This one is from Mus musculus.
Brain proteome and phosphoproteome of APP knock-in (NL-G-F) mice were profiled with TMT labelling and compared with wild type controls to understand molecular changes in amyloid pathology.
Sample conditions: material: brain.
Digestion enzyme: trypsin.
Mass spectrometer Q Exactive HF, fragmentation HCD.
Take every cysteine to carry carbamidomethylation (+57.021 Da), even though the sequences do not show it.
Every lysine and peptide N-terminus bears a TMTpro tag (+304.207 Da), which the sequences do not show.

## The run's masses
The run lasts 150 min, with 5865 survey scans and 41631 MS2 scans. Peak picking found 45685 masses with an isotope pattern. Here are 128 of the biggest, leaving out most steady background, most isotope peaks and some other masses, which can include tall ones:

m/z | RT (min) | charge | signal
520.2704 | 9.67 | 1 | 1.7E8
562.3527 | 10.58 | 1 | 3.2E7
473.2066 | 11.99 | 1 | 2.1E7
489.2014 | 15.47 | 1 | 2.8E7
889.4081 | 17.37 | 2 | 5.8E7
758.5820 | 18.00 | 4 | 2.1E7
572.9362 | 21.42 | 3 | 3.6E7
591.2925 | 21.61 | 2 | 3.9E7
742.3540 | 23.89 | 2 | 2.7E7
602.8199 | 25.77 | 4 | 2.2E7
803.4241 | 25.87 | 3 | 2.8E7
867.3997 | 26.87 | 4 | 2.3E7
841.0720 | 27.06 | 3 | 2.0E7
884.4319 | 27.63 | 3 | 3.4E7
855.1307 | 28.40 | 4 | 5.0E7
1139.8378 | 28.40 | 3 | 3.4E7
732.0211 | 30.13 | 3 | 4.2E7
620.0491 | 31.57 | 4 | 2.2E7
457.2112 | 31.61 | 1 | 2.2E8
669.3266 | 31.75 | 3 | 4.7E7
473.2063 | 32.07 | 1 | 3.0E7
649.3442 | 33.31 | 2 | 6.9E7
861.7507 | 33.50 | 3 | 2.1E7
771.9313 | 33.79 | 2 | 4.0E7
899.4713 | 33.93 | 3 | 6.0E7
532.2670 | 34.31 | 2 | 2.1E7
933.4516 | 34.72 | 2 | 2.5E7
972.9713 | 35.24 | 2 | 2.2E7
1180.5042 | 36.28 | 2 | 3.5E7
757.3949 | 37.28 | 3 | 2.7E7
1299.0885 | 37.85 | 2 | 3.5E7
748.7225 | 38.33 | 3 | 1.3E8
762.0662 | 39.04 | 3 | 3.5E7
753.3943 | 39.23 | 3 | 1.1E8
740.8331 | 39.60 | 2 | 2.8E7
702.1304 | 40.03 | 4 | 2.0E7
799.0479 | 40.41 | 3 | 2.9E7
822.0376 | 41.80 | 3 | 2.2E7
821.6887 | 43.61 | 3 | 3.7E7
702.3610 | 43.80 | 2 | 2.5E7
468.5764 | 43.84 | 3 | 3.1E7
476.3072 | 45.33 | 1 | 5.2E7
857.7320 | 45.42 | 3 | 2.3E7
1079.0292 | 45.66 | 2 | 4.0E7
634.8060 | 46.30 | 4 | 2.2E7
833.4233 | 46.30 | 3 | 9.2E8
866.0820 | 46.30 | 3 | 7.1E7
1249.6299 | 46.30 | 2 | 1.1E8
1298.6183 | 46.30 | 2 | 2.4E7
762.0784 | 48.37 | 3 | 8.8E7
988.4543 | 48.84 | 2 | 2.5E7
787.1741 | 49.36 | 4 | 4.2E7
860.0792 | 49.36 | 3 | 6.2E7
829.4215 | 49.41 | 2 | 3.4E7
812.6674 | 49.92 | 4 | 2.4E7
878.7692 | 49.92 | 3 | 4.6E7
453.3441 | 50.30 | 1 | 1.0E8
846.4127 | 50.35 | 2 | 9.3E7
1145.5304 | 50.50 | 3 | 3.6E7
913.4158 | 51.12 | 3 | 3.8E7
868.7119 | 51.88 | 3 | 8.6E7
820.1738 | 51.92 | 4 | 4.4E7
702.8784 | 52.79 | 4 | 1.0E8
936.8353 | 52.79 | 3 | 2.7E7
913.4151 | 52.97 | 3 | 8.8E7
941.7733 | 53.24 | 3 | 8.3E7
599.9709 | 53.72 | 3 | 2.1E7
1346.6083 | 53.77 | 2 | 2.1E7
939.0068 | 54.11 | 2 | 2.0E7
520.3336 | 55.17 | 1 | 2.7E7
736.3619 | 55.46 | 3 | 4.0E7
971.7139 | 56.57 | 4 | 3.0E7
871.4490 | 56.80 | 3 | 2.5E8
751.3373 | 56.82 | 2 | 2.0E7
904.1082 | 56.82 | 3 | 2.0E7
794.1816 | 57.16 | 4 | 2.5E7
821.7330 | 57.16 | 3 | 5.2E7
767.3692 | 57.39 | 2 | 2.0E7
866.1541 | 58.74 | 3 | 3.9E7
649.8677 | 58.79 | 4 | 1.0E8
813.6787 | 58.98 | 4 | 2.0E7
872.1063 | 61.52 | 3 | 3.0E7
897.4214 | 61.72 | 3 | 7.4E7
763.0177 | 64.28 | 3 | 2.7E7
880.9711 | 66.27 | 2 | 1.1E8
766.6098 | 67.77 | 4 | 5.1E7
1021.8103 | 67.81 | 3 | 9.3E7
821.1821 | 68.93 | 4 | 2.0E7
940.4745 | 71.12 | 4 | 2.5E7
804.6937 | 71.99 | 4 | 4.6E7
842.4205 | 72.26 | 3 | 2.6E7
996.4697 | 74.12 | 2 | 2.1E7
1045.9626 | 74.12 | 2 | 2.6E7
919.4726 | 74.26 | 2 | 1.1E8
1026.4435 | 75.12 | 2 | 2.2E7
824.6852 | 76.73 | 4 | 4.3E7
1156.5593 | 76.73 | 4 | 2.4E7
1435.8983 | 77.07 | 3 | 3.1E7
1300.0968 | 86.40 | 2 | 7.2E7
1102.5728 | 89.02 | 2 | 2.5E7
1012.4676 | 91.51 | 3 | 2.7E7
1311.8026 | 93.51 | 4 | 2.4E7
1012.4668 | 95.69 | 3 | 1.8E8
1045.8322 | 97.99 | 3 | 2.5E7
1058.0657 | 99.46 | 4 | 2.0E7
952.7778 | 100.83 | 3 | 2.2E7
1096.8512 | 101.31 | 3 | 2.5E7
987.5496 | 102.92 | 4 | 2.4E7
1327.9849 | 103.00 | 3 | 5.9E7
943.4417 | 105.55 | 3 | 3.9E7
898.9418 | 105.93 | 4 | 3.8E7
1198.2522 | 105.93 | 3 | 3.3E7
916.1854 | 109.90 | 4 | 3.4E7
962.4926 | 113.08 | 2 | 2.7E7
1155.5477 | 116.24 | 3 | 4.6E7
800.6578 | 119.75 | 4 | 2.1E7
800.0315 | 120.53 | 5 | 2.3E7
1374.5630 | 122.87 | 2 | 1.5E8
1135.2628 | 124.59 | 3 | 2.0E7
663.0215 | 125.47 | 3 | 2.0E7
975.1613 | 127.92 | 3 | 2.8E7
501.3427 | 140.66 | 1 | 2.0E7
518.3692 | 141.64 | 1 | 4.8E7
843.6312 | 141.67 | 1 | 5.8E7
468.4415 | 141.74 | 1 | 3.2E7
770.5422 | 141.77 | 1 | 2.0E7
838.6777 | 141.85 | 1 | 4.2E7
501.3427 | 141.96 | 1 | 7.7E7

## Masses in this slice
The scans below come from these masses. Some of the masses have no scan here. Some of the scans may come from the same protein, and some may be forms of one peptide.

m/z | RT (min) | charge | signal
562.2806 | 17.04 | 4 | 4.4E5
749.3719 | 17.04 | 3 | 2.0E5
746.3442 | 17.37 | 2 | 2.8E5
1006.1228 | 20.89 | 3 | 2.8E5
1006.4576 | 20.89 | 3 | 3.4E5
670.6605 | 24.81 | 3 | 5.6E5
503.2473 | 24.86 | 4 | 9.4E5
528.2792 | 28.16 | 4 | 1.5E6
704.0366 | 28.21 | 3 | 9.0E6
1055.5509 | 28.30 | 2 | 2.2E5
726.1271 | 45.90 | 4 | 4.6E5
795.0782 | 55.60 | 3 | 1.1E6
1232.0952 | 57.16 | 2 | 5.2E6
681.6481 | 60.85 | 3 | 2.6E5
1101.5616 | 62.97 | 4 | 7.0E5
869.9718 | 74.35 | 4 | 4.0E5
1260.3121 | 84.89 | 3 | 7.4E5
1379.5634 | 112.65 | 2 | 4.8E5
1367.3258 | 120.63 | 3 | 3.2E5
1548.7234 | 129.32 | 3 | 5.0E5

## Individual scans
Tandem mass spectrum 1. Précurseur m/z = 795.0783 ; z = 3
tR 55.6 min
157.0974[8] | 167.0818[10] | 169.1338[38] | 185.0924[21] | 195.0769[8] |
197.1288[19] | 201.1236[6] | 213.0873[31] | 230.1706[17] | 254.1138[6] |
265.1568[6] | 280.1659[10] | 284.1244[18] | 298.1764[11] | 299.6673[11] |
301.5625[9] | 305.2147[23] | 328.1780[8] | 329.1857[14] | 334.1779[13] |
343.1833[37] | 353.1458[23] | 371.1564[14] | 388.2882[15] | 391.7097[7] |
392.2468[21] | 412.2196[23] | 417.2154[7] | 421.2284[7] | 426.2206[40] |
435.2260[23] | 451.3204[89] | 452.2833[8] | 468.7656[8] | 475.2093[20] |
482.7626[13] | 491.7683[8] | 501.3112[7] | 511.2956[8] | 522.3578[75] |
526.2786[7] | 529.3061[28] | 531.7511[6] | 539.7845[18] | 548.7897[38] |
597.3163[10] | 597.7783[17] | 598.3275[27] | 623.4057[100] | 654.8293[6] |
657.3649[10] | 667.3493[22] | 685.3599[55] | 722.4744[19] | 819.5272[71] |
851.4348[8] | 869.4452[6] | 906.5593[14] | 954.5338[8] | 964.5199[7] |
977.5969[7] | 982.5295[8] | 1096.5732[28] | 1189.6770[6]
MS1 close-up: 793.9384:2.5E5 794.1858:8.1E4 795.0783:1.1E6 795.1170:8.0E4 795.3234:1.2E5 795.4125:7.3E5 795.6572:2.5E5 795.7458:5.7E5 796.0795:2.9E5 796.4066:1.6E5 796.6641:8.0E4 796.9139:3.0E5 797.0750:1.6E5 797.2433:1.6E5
Call: SHS(ph)SPSLNPDASPVTAK [medium, 75%]; else SHSS(ph)PSLNPDASPVTAK [very low, 25%]
Protein: PH and SEC7 domain-containing protein 3 (Psd3, Q2PFD7)
Peak annotations (top candidate): 623.4057: y3 | 451.3204: y1 | 522.3578: y2 | 819.5272: y5 | 685.3599: b4-H3PO4 | 169.1338: int PV-CO | 548.7897: b8-H3PO4²⁺ | 343.1833: b4-H3PO4²⁺ | 213.0873: int PD | 529.3061: b2 | 1096.5732: b8-H3PO4 | 598.3275: b3-H3PO4 | 305.2147: whole tag | 412.2196: int PSLN | 435.2260: b6-H3PO4²⁺ | 185.0924: int SP | 392.2468: b1 | 475.2093: b6-H2O²⁺ | 197.1288: int PV | 722.4744: y4 | 284.1244: int PDA | 597.7783: b8²⁺ | 906.5593: y6 | 371.1564: int PDAS | 299.6673: b3-H3PO4²⁺ | 298.1764: int PSL | 280.1659: int PSL-H2O | 167.0818: int SP-H2O | 597.3163: b9-H3PO4²⁺ | 982.5295: b7-H3PO4 | 491.7683: b7-H3PO4²⁺ | 157.0974: int SP-CO | 511.2956: b2-H2O | 977.5969: y7 | 501.3112: a2 | 391.7097: b5-H3PO4²⁺ | 654.8293: b10-H3PO4²⁺ | 531.7511: b7-H2O²⁺ | 265.1568: b2²⁺ | 201.1236: int SL | 869.4452: b6-H3PO4 | 1189.6770: y9

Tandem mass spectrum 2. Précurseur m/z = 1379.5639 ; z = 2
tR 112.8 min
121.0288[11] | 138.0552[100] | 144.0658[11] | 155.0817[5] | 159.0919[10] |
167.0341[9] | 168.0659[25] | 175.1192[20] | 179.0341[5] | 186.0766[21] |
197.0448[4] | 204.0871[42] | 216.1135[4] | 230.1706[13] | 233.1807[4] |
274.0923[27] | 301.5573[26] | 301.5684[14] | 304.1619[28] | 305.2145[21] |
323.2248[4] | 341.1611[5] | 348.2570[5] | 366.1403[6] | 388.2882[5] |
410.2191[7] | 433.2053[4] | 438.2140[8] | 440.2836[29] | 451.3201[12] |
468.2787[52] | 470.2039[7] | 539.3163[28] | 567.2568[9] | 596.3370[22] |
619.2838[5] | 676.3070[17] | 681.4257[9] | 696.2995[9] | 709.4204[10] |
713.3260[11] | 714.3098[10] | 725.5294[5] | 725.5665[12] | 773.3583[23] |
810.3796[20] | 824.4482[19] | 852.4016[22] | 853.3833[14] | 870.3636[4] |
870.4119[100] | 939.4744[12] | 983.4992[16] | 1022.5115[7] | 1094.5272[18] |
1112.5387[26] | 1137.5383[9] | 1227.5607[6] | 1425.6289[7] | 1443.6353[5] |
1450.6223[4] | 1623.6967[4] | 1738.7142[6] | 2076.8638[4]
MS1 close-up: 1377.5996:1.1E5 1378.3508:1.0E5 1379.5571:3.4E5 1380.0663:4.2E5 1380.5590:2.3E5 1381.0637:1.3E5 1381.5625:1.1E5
Call: YAGLDDT(ph)DS(ph)EDELPPGWEER [high, 99%]
Protein: WW domain-containing oxidoreductase (Wwox, Q91WL8)
Peak annotations: 870.4119: y7 | 468.2787: b1 | 440.2836: a1 | 539.3163: b2 | 304.1619: y2 | 1112.5387: y9 | 773.3583: y6 | 596.3370: b3 | 852.4016: y7-H2O | 305.2145: whole tag | 175.1192: y1 | 824.4482: b5 | 1094.5272: y9-H2O | 676.3070: y5 | 983.4992: y8 | 853.3833: y7-NH3 | 939.4744: b6 | 159.0919: imm. W | 709.4204: b4 | 1137.5383: b8-H3PO4 | 681.4257: a4 | 567.2568: int PPGWE | 696.2995: int PPGWEE | 438.2140: int PPGW | 1425.6289: y12-H3PO4 | 470.2039: int PGWE | 1022.5115: b7-H3PO4 | 1227.5607: y10 | 155.0817: int PG | 619.2838: y4 | 341.1611: int PGW | 433.2053: y3

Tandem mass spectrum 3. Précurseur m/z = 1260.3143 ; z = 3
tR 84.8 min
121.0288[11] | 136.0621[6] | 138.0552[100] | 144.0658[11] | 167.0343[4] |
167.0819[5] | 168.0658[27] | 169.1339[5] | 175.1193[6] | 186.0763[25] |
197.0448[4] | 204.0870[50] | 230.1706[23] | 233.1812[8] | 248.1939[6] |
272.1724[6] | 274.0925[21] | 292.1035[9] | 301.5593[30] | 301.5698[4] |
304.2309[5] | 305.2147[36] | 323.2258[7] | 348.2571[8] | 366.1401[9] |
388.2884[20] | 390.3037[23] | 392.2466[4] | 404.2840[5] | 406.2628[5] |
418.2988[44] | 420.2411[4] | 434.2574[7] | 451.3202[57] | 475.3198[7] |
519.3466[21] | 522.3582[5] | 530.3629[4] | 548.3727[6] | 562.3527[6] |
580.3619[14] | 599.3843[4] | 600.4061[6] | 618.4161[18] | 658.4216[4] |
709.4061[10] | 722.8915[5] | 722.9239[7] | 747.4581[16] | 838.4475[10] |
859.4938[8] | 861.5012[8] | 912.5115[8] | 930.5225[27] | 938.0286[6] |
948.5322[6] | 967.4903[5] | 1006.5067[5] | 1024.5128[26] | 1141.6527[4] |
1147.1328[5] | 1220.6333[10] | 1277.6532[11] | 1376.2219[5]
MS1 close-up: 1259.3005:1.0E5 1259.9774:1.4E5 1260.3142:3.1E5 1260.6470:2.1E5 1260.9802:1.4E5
Call: LTVENS(ph)PKQETGITEGQGPVGEEEEK isolated at M+1 [low, 50%]; else LTVENSPKQET(ph)GITEGQGPVGEEEEK isolated at M+1 [low, 40%]; else LTVENSPKQETGIT(ph)EGQGPVGEEEEK isolated at M+1 [very low, 5%]
Protein: Density-regulated protein (Denr, Q9CQJ6)
Peak annotations (top candidate): 451.3202: y1 | 418.2988: b1 | 305.2147: whole tag | 930.5225: b6-H3PO4 | 1024.5128: y6 | 390.3037: a1 | 519.3466: b2 | 618.4161: b3 | 747.4581: b4 | 580.3619: y2 | 1277.6532: y9 | 838.4475: y4 | 709.4061: y3 | 1220.6333: y8 | 861.5012: b5 | 938.0286: b12-H3PO4²⁺ | 562.3527: y2-H2O | 600.4061: b3-H2O | 967.4903: y5 | 1006.5067: y6-H2O | 658.4216: int PKQ

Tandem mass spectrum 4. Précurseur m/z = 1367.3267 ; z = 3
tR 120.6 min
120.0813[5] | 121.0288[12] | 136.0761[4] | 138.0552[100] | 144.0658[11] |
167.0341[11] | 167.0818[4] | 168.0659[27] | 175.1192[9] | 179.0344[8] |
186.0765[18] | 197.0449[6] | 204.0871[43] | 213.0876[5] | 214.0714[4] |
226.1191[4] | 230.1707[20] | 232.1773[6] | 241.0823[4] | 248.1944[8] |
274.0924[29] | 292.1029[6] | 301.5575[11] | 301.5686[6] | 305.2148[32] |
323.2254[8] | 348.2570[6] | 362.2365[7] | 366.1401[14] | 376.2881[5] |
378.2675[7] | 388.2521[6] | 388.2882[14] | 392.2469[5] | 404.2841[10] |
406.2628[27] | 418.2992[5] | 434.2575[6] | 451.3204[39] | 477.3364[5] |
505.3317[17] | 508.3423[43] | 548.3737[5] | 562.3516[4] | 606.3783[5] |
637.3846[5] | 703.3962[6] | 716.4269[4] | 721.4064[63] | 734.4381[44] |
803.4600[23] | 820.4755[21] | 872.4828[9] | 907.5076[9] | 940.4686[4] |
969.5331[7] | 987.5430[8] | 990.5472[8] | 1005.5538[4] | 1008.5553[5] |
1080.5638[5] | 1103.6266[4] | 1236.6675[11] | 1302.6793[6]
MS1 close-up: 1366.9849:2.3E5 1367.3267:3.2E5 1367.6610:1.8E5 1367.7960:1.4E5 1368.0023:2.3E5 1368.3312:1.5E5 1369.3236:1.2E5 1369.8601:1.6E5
Call: TVTDVSTIDGNAAELVSGRPLS(ph)DTTEPSS(ph)PEGK isolated at M+1 [very low, 20%]; else TVTDVSTIDGNAAELVSGRPLSDTT(ph)EPSS(ph)PEGK isolated at M+1 [very low, 20%]; else TVTDVSTIDGNAAELVSGRPLSDT(ph)TEPSS(ph)PEGK isolated at M+1 [very low, 20%]; else TVTDVSTIDGNAAELVS(ph)GRPLSDTTEPSS(ph)PEGK isolated at M+1 [very low, 15%]
Protein: Isoform 7 of PALM2-AKAP2 fusion protein (Pakap, O54931-7), if the peptide is right
Peak annotations (top candidate): 721.4064: b4 | 734.4381: y4 | 508.3423: y2 | 451.3204: y1 | 305.2148: whole tag | 406.2628: b1 | 803.4600: y5-H3PO4 | 820.4755: b5 | 505.3317: b2 | 1236.6675: b9 | 907.5076: b6 | 987.5430: y7-H3PO4 | 990.5472: b7-H2O | 378.2675: a1 | 703.3962: b4-H2O | 637.3846: y3 | 477.3364: a2 | 606.3783: b3 | 1008.5553: b7 | 716.4269: y4-H2O | 1103.6266: b8-H2O

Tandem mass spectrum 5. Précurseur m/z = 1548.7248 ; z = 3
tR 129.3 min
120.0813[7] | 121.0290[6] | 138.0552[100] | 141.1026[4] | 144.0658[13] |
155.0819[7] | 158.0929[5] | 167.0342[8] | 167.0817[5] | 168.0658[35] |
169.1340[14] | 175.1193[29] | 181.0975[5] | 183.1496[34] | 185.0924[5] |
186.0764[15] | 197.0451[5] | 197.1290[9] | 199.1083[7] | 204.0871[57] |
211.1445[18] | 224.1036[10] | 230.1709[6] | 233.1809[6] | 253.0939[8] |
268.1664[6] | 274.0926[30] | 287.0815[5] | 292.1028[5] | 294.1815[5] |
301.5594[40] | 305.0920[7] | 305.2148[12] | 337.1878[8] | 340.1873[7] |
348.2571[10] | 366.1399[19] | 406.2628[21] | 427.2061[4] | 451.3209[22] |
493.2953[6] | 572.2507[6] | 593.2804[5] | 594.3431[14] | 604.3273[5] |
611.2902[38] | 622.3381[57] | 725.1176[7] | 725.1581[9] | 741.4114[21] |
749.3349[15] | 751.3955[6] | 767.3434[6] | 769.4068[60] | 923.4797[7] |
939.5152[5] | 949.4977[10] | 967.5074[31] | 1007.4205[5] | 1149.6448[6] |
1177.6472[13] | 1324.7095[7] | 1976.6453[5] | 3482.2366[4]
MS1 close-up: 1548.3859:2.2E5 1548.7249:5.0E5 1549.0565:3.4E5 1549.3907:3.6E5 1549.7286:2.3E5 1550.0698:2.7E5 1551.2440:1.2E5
Call: TSEFPTPLFSGPLEPVACGSVISEGSPLTEQEESS(ph)PSHDR isolated at M+2 [medium, 75%]; else TSEFPTPLFSGPLEPVACGSVISEGSPLTEQEES(ph)SPSHDR isolated at M+2 [very low, 10%]
Protein: SRSF protein kinase 2 (Srpk2, O54781)
Peak annotations (top candidate): 769.4068: b4 | 622.3381: b3 | 611.2902: y5 | 967.5074: b6 | 175.1193: y1 | 741.4114: a4 | 406.2628: b1 | 594.3431: a3 | 1177.6472: b8 | 305.2148: whole tag | 949.4977: b6-H2O | 305.0920: int CGS | 340.1873: int PLE | 120.0813: imm. F | 1324.7095: b9 | 751.3955: b4-H2O | 493.2953: b2 | 268.1664: int GPL | 767.3434: y7-H3PO4 | 1149.6448: a8 | 572.2507: int PVACGS | 287.0815: int CGS-H2O | 158.0929: y1-NH3 | 604.3273: b3-H2O | 939.5152: a6 | 593.2804: y5-H2O | 427.2061: y3

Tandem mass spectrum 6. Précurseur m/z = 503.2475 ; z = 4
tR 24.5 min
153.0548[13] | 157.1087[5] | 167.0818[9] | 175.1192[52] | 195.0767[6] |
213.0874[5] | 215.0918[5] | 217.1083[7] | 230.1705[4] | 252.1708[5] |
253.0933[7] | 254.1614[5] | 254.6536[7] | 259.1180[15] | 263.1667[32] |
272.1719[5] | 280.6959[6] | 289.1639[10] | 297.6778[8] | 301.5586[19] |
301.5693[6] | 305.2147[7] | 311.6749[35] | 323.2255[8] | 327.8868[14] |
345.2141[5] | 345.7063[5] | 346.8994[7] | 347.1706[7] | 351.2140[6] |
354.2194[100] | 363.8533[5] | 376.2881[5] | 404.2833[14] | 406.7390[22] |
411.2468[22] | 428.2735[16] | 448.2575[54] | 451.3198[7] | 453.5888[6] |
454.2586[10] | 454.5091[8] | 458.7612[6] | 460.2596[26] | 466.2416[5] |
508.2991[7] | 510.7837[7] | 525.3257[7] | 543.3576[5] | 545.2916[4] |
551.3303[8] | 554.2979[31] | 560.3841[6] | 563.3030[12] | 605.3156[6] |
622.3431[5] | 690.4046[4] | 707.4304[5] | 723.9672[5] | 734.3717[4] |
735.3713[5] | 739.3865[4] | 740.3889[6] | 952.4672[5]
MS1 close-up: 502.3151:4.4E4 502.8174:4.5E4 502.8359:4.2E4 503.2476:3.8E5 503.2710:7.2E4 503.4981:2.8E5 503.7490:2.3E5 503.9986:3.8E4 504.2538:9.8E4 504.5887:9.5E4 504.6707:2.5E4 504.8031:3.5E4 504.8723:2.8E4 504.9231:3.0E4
Call: VRHDT(ph)PDLS(ph)PPRR [high, 99%]
Protein: BUD13 homolog (Bud13, Q8R149)
Peak annotations: 354.2194: y6-H3PO4²⁺ | 448.2575: b5-H3PO4²⁺ | 175.1192: y1 | 263.1667: y4²⁺ | 554.2979: b7-H3PO4²⁺ | 460.2596: y8-H3PO4²⁺ | 406.7390: b4²⁺ | 411.2468: y3-NH3 | 428.2735: y3 | 404.2833: b1 | 297.6778: y5-H3PO4²⁺ | 253.0933: int HD | 525.3257: y4 | 508.2991: y4-NH3 | 305.2147: whole tag | 254.6536: y4-NH3²⁺ | 280.6959: b2²⁺ | 351.2140: int PPR | 560.3841: b2 | 376.2881: a1 | 707.4304: y6-H3PO4 | 213.0874: int PD | 254.1614: int PR | 543.3576: b2-NH3 | 157.1087: y1-H2O

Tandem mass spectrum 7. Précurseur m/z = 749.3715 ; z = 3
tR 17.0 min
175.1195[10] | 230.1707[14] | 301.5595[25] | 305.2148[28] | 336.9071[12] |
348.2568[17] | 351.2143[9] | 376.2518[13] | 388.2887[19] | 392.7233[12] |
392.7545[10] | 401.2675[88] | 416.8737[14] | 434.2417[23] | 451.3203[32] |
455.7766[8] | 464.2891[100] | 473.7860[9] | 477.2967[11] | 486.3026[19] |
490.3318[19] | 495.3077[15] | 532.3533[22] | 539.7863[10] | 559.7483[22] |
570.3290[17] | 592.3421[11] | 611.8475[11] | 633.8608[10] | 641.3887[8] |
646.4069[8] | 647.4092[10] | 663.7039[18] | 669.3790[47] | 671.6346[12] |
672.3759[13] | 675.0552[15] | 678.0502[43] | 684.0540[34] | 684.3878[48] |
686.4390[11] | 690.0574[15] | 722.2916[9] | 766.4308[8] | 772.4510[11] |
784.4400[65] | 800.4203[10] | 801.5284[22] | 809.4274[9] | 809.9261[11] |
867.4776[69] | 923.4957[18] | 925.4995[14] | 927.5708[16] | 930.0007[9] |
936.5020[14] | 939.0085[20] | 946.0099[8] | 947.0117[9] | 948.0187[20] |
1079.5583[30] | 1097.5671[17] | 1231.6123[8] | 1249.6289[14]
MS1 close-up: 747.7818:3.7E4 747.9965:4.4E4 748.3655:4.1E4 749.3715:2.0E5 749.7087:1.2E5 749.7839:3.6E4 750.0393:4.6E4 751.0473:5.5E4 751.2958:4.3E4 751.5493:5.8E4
Call: ARHDT(ph)PDTS(ph)PPRK [fairly high, 90%]; else ARHDT(ph)PDT(ph)SPPRK [very low, 10%]
Protein: BUD13 homolog (Bud13, Q8R149)
Peak annotations (top candidate): 401.2675: y4²⁺ | 867.4776: b5-H3PO4 | 784.4400: b4 | 451.3203: y1 | 1079.5583: b7-H3PO4 | 305.2148: whole tag | 434.2417: b5-H3PO4²⁺ | 801.5284: y4 | 532.3533: b2 | 486.3026: y6-H3PO4²⁺ | 348.2568: a1 | 376.2518: b1 | 392.7233: b4²⁺ | 592.3421: y8-H3PO4²⁺ | 392.7545: y4-NH3²⁺ | 351.2143: int PPR | 766.4308: b4-H2O

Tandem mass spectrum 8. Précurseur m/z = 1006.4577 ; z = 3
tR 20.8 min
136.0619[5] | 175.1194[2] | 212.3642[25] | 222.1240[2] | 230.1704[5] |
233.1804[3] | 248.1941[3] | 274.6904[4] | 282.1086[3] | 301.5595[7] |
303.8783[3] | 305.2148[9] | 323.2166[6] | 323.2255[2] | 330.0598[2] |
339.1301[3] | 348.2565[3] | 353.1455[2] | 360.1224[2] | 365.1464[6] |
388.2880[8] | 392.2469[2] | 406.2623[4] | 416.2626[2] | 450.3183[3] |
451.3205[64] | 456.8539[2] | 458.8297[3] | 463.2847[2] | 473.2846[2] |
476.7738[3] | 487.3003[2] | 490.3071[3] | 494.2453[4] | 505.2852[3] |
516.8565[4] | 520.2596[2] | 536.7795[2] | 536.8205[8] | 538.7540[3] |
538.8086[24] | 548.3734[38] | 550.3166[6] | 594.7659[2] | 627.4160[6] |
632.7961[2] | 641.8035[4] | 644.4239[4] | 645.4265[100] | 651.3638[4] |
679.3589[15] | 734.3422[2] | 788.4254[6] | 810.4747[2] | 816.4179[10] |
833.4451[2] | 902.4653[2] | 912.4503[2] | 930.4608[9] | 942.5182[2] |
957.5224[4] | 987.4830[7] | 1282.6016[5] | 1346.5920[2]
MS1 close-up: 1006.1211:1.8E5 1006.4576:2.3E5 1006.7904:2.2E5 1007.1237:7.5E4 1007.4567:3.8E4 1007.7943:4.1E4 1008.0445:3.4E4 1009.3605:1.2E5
Call: TGSEHNGPM(ox)DGQSGSETS(ph)PDPPK isolated at M+1 [medium, 65%]; else TGSEHNGPM(ox)DGQSGSET(ph)SPDPPK isolated at M+1 [very low, 15%]; else TGSEHNGPM(ox)DGQSGS(ph)ETSPDPPK isolated at M+1 [very low, 10%]; else TGSEHNGPM(ox)DGQS(ph)GSETSPDPPK isolated at M+1 [very low, 5%]
Protein: Heat shock 70 kDa protein 4L (Hspa4l, P48722)
Peak annotations (top candidate): 645.4265: y3 | 451.3205: y1 | 548.3734: y2 | 679.3589: b4 | 816.4179: b5 | 930.4608: b6 | 305.2148: whole tag | 987.4830: b7 | 323.2166: y3²⁺ | 550.3166: b3 | 627.4160: y3-H2O | 788.4254: a5 | 1282.6016: b10-CH4SO | 651.3638: a4 | 406.2623: b1 | 494.2453: b7²⁺ | 274.6904: y2²⁺ | 902.4653: a6 | 360.1224: int PM(ox)D | 1346.5920: b10 | 912.4503: b6-H2O | 734.3422: y11-H2O²⁺ | 463.2847: b2

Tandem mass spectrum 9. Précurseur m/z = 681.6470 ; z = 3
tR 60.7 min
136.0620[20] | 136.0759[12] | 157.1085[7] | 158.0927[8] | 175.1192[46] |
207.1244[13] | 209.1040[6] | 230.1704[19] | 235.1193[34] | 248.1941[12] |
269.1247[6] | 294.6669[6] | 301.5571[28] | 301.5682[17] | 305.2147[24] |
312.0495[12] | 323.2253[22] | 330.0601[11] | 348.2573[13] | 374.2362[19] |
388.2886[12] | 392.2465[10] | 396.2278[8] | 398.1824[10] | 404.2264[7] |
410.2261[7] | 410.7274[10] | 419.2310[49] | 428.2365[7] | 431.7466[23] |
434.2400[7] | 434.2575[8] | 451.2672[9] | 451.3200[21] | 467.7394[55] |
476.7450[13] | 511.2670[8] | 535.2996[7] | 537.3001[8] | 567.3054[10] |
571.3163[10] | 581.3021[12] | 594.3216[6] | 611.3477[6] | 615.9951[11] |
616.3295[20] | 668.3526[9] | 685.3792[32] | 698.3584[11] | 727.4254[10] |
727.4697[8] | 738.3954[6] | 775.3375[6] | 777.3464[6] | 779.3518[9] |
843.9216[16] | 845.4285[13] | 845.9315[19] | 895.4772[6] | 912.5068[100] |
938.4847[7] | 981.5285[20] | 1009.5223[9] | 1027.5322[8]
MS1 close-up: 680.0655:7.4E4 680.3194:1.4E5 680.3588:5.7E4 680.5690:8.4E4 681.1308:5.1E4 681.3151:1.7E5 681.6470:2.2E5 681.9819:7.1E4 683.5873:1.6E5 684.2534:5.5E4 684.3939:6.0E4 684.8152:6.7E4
Call: SY(ph)GS(ph)RN(deam)GGIPHYLR isolated at M+1 [low, 60%]
Protein: CLIP-associating protein 1 (Clasp1, Q80TV8), if the peptide is right
Peak annotations: 912.5068: y8 | 175.1192: y1 | 685.3792: y5 | 305.2147: whole tag | 136.0759: imm. Y | 398.1824: int PHY | 392.2465: b1 | 668.3526: y5-NH3 | 451.2672: y3 | 1027.5322: y9 | 511.2670: int IPHY | 158.0927: y1-NH3 | 434.2400: y3-NH3 | 157.1085: y1-H2O | 294.6669: y4²⁺ | 895.4772: y8-NH3

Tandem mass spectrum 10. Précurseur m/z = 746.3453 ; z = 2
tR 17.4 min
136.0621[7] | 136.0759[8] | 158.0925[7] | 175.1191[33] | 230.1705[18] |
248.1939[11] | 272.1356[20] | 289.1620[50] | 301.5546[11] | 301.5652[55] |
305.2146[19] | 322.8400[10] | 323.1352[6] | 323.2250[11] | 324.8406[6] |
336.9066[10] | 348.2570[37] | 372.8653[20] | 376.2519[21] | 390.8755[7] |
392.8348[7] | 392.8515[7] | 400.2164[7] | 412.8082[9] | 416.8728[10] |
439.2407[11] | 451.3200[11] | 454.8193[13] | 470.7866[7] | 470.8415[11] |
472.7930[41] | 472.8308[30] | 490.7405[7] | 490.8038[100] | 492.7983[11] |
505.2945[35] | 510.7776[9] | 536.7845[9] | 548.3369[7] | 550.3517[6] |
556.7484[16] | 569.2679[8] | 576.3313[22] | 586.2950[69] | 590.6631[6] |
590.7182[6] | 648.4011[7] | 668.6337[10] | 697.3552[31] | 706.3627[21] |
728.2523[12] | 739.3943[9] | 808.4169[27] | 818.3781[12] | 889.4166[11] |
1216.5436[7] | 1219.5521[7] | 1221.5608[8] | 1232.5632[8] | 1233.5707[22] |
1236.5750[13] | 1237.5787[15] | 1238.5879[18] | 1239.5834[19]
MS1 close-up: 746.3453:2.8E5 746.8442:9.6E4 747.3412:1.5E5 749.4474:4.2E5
Call: AEAYS(ph)PAENR [high, 99%]
Protein: ATP-binding cassette sub-family D member 2 (Abcd2, Q61285)
Peak annotations: 586.2950: y5 | 289.1620: y2 | 348.2570: a1 | 505.2945: b2 | 175.1191: y1 | 697.3552: precursor-H3PO4²⁺ | 808.4169: b5-H3PO4 | 576.3313: b3 | 376.2519: b1 | 272.1356: y2-NH3 | 305.2146: whole tag | 818.3781: y7-H3PO4 | 889.4166: y8-H3PO4 | 739.3943: b4 | 136.0759: imm. Y | 569.2679: y5-NH3 | 158.0925: y1-NH3 | 548.3369: a3

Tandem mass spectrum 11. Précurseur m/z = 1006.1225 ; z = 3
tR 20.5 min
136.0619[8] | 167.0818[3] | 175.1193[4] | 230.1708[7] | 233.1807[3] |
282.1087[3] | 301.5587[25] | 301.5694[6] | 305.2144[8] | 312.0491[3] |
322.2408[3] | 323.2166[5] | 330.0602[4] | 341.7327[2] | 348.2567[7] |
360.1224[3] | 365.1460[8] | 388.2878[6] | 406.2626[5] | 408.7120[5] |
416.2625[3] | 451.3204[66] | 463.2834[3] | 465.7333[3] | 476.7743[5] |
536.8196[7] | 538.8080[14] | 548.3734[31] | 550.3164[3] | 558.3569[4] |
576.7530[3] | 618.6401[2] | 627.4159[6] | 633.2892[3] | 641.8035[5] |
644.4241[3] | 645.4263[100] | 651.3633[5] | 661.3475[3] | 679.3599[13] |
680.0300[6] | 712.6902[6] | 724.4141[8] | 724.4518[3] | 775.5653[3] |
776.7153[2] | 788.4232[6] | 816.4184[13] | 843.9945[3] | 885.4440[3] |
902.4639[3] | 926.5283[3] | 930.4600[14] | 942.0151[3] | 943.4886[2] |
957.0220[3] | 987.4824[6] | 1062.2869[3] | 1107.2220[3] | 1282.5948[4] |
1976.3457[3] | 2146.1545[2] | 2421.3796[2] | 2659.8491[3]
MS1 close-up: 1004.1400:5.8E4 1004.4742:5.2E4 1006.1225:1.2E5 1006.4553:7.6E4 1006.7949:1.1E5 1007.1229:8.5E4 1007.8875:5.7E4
Call: TGSEHNGPM(ox)DGQSGSETS(ph)PDPPK [fairly high, 85%]; else TGSEHNGPM(ox)DGQSGSET(ph)SPDPPK [very low, 5%]
Protein: Heat shock 70 kDa protein 4L (Hspa4l, P48722)
Peak annotations (top candidate): 645.4263: y3 | 451.3204: y1 | 548.3734: y2 | 930.4600: b6 | 679.3599: b4 | 816.4184: b5 | 305.2144: whole tag | 788.4232: a5 | 987.4824: b7 | 627.4159: y3-H2O | 406.2626: b1 | 408.7120: b5²⁺ | 651.3633: a4 | 323.2166: y3²⁺ | 1282.5948: b10-CH4SO | 550.3164: b3 | 926.5283: y6-H3PO4 | 463.2834: b2 | 465.7333: b6²⁺ | 902.4639: a6 | 661.3475: b4-H2O | 360.1224: int PM(ox)D

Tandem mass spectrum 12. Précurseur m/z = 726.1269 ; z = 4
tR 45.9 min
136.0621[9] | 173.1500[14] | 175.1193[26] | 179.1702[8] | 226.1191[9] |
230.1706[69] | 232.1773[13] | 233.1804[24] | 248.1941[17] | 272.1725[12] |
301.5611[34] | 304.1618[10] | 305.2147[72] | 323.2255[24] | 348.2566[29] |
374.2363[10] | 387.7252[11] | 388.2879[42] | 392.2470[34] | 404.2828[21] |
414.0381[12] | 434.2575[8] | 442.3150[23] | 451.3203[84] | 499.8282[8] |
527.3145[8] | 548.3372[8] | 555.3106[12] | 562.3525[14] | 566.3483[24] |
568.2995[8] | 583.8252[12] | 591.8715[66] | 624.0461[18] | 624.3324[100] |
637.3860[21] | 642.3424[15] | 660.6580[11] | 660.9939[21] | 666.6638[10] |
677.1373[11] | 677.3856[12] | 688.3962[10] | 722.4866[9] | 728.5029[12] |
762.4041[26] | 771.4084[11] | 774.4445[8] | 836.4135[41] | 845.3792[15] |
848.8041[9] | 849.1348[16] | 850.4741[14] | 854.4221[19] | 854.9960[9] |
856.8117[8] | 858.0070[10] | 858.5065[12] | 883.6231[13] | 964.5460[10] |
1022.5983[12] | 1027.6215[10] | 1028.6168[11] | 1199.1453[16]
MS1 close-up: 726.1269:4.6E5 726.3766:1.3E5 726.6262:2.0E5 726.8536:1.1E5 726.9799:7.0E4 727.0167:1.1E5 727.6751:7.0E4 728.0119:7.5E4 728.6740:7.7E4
Call: SYS(ph)PDGKES(ph)PSDKK [low, 60%]; else SYSPDGKES(ph)PS(ph)DKK [very low, 35%]
Protein: Matrin-3 (Matr3, Q8K310)
Peak annotations (top candidate): 624.3324: b3-H3PO4 | 451.3203: y1 | 305.2147: whole tag | 591.8715: y5²⁺ | 836.4135: b5-H3PO4 | 392.2470: b1 | 442.3150: y2²⁺ | 883.6231: y2 | 555.3106: b2 | 499.8282: y3²⁺ | 527.3145: a2

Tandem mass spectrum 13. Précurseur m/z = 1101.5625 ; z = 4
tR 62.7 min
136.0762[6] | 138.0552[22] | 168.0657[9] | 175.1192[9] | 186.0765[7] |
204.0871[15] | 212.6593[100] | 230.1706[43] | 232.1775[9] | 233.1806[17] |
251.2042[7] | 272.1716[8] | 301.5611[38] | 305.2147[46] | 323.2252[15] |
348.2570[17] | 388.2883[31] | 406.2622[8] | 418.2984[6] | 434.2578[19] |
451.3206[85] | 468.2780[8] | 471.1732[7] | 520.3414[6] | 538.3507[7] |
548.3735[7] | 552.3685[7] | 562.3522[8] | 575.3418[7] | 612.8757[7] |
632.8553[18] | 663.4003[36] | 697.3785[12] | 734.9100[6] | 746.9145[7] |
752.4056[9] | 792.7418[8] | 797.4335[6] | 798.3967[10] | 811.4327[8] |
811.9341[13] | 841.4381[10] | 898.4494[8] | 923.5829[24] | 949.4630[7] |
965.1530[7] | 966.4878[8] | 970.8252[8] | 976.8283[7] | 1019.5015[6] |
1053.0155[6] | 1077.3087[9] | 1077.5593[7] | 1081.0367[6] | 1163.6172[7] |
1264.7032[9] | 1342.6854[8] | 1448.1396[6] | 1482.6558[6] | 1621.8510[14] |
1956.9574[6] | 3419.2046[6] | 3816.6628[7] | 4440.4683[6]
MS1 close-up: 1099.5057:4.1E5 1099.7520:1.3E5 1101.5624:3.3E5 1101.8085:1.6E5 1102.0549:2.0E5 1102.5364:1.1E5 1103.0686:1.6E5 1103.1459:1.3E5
Call: EGKPEDEVEPEDEEKS(ph)DEDEKPDK [high, 99%]
Protein: Transcription elongation factor A protein-like 3 (Tceal3, Q8R0A5)
Peak annotations: 451.3206: y1 | 305.2147: whole tag | 663.4003: y3 | 923.5829: b3 | 434.2578: b1 | 632.8553: b6²⁺ | 1621.8510: b9 | 811.9341: b9²⁺+i | 697.3785: b7²⁺ | 1264.7032: b6 | 811.4327: b9²⁺ | 1342.6854: y15-H3PO4²⁺ | 406.2622: a1 | 746.9145: b8²⁺ | 575.3418: b5²⁺ | 471.1732: int PEDE | 612.8757: y5²⁺ | 1956.9574: y22²⁺ | 734.9100: y7²⁺

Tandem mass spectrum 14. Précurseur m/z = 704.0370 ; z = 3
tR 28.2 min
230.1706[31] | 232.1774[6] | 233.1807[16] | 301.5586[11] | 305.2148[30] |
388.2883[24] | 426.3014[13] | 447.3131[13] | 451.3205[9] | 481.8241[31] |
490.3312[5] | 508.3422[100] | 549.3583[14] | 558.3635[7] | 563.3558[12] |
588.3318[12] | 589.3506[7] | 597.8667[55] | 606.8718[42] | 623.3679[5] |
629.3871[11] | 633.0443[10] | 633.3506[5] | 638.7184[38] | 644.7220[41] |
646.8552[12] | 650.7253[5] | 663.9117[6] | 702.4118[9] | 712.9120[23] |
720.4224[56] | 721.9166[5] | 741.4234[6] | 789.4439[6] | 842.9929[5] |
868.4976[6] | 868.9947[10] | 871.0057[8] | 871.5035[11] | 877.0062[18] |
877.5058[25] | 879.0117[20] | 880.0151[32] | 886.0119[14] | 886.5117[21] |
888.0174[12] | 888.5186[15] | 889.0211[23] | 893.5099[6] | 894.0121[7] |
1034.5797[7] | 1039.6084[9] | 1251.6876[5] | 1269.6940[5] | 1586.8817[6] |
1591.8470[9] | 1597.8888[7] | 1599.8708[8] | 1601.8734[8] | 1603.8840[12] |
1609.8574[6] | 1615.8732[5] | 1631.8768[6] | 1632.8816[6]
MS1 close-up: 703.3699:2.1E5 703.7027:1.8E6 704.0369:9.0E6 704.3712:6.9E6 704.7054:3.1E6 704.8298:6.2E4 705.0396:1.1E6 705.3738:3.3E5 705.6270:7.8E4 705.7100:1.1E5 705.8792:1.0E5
Call: KRS(ph)YS(ph)PDGK [high, 98%]
Protein: Matrin-3 (Matr3, Q8K310)
Peak annotations: 508.3422: y2 | 720.4224: y4 | 481.8241: b3-H3PO4²⁺ | 305.2148: whole tag | 447.3131: b2²⁺ | 646.8552: b5-H3PO4²⁺ | 563.3558: b4-H3PO4²⁺ | 702.4118: y4-H2O | 451.3205: y1 | 789.4439: y5-H3PO4 | 490.3312: y2-H2O | 623.3679: y3

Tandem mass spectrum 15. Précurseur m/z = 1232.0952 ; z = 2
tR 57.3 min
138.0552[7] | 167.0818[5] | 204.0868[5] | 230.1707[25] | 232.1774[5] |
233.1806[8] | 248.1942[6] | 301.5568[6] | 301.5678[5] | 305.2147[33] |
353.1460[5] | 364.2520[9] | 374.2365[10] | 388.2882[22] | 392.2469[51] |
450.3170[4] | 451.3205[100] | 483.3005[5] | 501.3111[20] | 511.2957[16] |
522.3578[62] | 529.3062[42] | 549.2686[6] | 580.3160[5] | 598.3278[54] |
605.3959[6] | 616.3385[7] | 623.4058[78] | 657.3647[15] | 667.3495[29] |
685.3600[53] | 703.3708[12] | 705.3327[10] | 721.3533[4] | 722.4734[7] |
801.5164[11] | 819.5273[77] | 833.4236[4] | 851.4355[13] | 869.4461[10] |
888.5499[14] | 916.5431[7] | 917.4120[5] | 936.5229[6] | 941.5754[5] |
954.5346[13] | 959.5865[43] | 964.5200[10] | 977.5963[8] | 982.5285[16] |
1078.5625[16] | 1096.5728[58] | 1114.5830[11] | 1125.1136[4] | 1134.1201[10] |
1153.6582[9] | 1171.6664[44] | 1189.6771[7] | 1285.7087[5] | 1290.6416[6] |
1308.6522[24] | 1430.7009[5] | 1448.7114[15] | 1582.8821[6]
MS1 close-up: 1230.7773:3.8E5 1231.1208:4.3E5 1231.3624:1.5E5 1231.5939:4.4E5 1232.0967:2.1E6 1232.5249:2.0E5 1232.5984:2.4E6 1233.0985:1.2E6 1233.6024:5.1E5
Call: SHSS(ph)PSLNPDAS(ph)PVTAK [medium, 70%]; else SHSSPS(ph)LNPDAS(ph)PVTAK [very low, 25%]
Protein: PH and SEC7 domain-containing protein 3 (Psd3, Q2PFD7)
Peak annotations (top candidate): 451.3205: y1 | 623.4058: y3 | 819.5273: y5 | 522.3578: y2 | 1096.5728: b8-H3PO4 | 598.3278: b3-H2O | 685.3600: b4-H3PO4 | 392.2469: b1 | 1171.6664: y9-H3PO4 | 959.5865: y7-H3PO4 | 529.3062: b2 | 305.2147: whole tag | 1308.6522: b10-H3PO4 | 501.3111: a2 | 982.5285: b7-H3PO4 | 511.2957: b2-H2O | 888.5499: y6-H3PO4 | 801.5164: y5-H2O | 869.4461: b6-H3PO4 | 364.2520: a1 | 616.3385: b3 | 722.4734: y4 | 605.3959: y3-H2O | 1582.8821: y13-H3PO4 | 1285.7087: y10-H3PO4

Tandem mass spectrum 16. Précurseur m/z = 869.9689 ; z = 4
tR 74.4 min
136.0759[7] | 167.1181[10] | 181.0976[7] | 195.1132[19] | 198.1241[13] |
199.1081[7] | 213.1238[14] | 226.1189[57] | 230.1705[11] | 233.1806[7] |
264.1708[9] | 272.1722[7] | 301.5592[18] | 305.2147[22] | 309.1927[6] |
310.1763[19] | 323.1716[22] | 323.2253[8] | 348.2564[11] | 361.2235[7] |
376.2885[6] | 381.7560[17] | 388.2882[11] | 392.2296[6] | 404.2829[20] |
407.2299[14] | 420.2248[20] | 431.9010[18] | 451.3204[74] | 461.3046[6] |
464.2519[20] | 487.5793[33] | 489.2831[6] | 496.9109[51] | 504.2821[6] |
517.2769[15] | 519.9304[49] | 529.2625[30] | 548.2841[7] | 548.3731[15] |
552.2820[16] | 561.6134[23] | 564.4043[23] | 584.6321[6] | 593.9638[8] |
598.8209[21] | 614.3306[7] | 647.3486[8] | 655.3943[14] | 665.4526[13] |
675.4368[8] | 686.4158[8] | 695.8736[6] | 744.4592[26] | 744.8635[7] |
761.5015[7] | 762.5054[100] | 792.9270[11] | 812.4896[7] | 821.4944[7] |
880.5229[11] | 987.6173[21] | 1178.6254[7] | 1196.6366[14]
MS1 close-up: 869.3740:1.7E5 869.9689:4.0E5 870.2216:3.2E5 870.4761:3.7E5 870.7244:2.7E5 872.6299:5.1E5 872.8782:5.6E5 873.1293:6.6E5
Call: VISHDRDS(ph)PPPPPPPPPPPQPQPTLK [medium, 65%]; else VIS(ph)HDRDSPPPPPPPPPPPQPQPTLK [very low, 35%]
Protein: Protein virilizer homolog (Virma, A2AIV2)
Peak annotations (top candidate): 762.5054: y4 | 451.3204: y1 | 226.1189: int PQ | 496.9109: b10³⁺ | 529.2625: b11³⁺ | 561.6134: b12³⁺ | 564.4043: y2 | 305.2147: whole tag | 323.1716: int PPQ | 598.8209: b8-H3PO4²⁺ | 987.6173: y6 | 420.2248: int PPPQ | 404.2829: b1 | 195.1132: int PP | 381.7560: y4²⁺ | 517.2769: int PPPPQ | 1196.6366: b8-H3PO4 | 655.3943: y9²⁺ | 198.1241: int PQ-CO | 665.4526: y3 | 792.9270: b12-H3PO4²⁺ | 167.1181: int PP-CO | 647.3486: b9-H3PO4²⁺ | 593.9638: b13³⁺ | 744.8635: b10²⁺ | 548.2841: int PPQPQ | 181.0976: int PT-H2O | 199.1081: int PT | 614.3306: int PPPPPQ | 376.2885: a1 | 695.8736: b10-H3PO4²⁺

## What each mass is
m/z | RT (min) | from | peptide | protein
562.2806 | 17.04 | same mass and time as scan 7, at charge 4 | ARHDT(ph)PDTS(ph)PPRK (site uncertain) | Bud13
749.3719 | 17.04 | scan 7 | ARHDT(ph)PDTS(ph)PPRK (site uncertain) | Bud13
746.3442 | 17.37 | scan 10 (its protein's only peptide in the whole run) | AEAYS(ph)PAENR | Abcd2 (rests on one peptide)
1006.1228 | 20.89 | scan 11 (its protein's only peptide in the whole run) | TGSEHNGPM(ox)DGQSGSETS(ph)PDPPK (site uncertain) | Hspa4l (rests on one peptide)
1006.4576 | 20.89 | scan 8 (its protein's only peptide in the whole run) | TGSEHNGPM(ox)DGQSGSETS(ph)PDPPK isolated at M+1 (site uncertain) | Hspa4l (rests on one peptide)
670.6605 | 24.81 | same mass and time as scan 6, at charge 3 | VRHDT(ph)PDLS(ph)PPRR | Bud13
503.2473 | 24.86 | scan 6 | VRHDT(ph)PDLS(ph)PPRR | Bud13
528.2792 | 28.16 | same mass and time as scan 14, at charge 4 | KRS(ph)YS(ph)PDGK | Matr3
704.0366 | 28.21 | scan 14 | KRS(ph)YS(ph)PDGK | Matr3
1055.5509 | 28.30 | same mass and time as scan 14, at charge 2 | KRS(ph)YS(ph)PDGK | Matr3
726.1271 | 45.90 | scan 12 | SYS(ph)PDGKES(ph)PSDKK (site uncertain) | Matr3
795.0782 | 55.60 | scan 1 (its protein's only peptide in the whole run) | SHS(ph)SPSLNPDASPVTAK (site uncertain) | Psd3 (rests on one peptide)
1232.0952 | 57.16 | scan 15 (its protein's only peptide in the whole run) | SHSS(ph)PSLNPDAS(ph)PVTAK (site uncertain) | Psd3 (rests on one peptide)
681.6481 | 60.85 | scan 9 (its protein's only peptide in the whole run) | SY(ph)GS(ph)RN(deam)GGIPHYLR isolated at M+1 (uncertain) | Clasp1, if the peptide is right (rests on one peptide)
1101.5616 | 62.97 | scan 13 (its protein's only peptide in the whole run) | EGKPEDEVEPEDEEKS(ph)DEDEKPDK | Tceal3 (rests on one peptide)
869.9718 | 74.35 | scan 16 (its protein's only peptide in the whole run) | VISHDRDS(ph)PPPPPPPPPPPQPQPTLK (site uncertain) | Virma (rests on one peptide)
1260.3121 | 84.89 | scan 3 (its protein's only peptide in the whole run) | LTVENS(ph)PKQETGITEGQGPVGEEEEK isolated at M+1 (site uncertain) | Denr (rests on one peptide)
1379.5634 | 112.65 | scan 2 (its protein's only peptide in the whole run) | YAGLDDT(ph)DS(ph)EDELPPGWEER | Wwox (rests on one peptide)
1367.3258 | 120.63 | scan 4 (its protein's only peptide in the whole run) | TVTDVSTIDGNAAELVSGRPLS(ph)DTTEPSS(ph)PEGK isolated at M+1 (only a guess) | Pakap, if the peptide is right (rests on one peptide)
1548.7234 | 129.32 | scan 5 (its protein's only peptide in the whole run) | TSEFPTPLFSGPLEPVACGSVISEGSPLTEQEESS(ph)PSHDR isolated at M+2 (site uncertain) | Srpk2 (rests on one peptide)

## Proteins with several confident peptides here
- Scans 6 and 7: 2 peptides of BUD13 homolog (Bud13, Q8R149). These scans cover residues 153-165 and 192-204 of its 637 residues.
- Scans 12 and 14: 2 peptides of Matrin-3 (Matr3, Q8K310). These scans cover residues 594-609 of its 846 residues.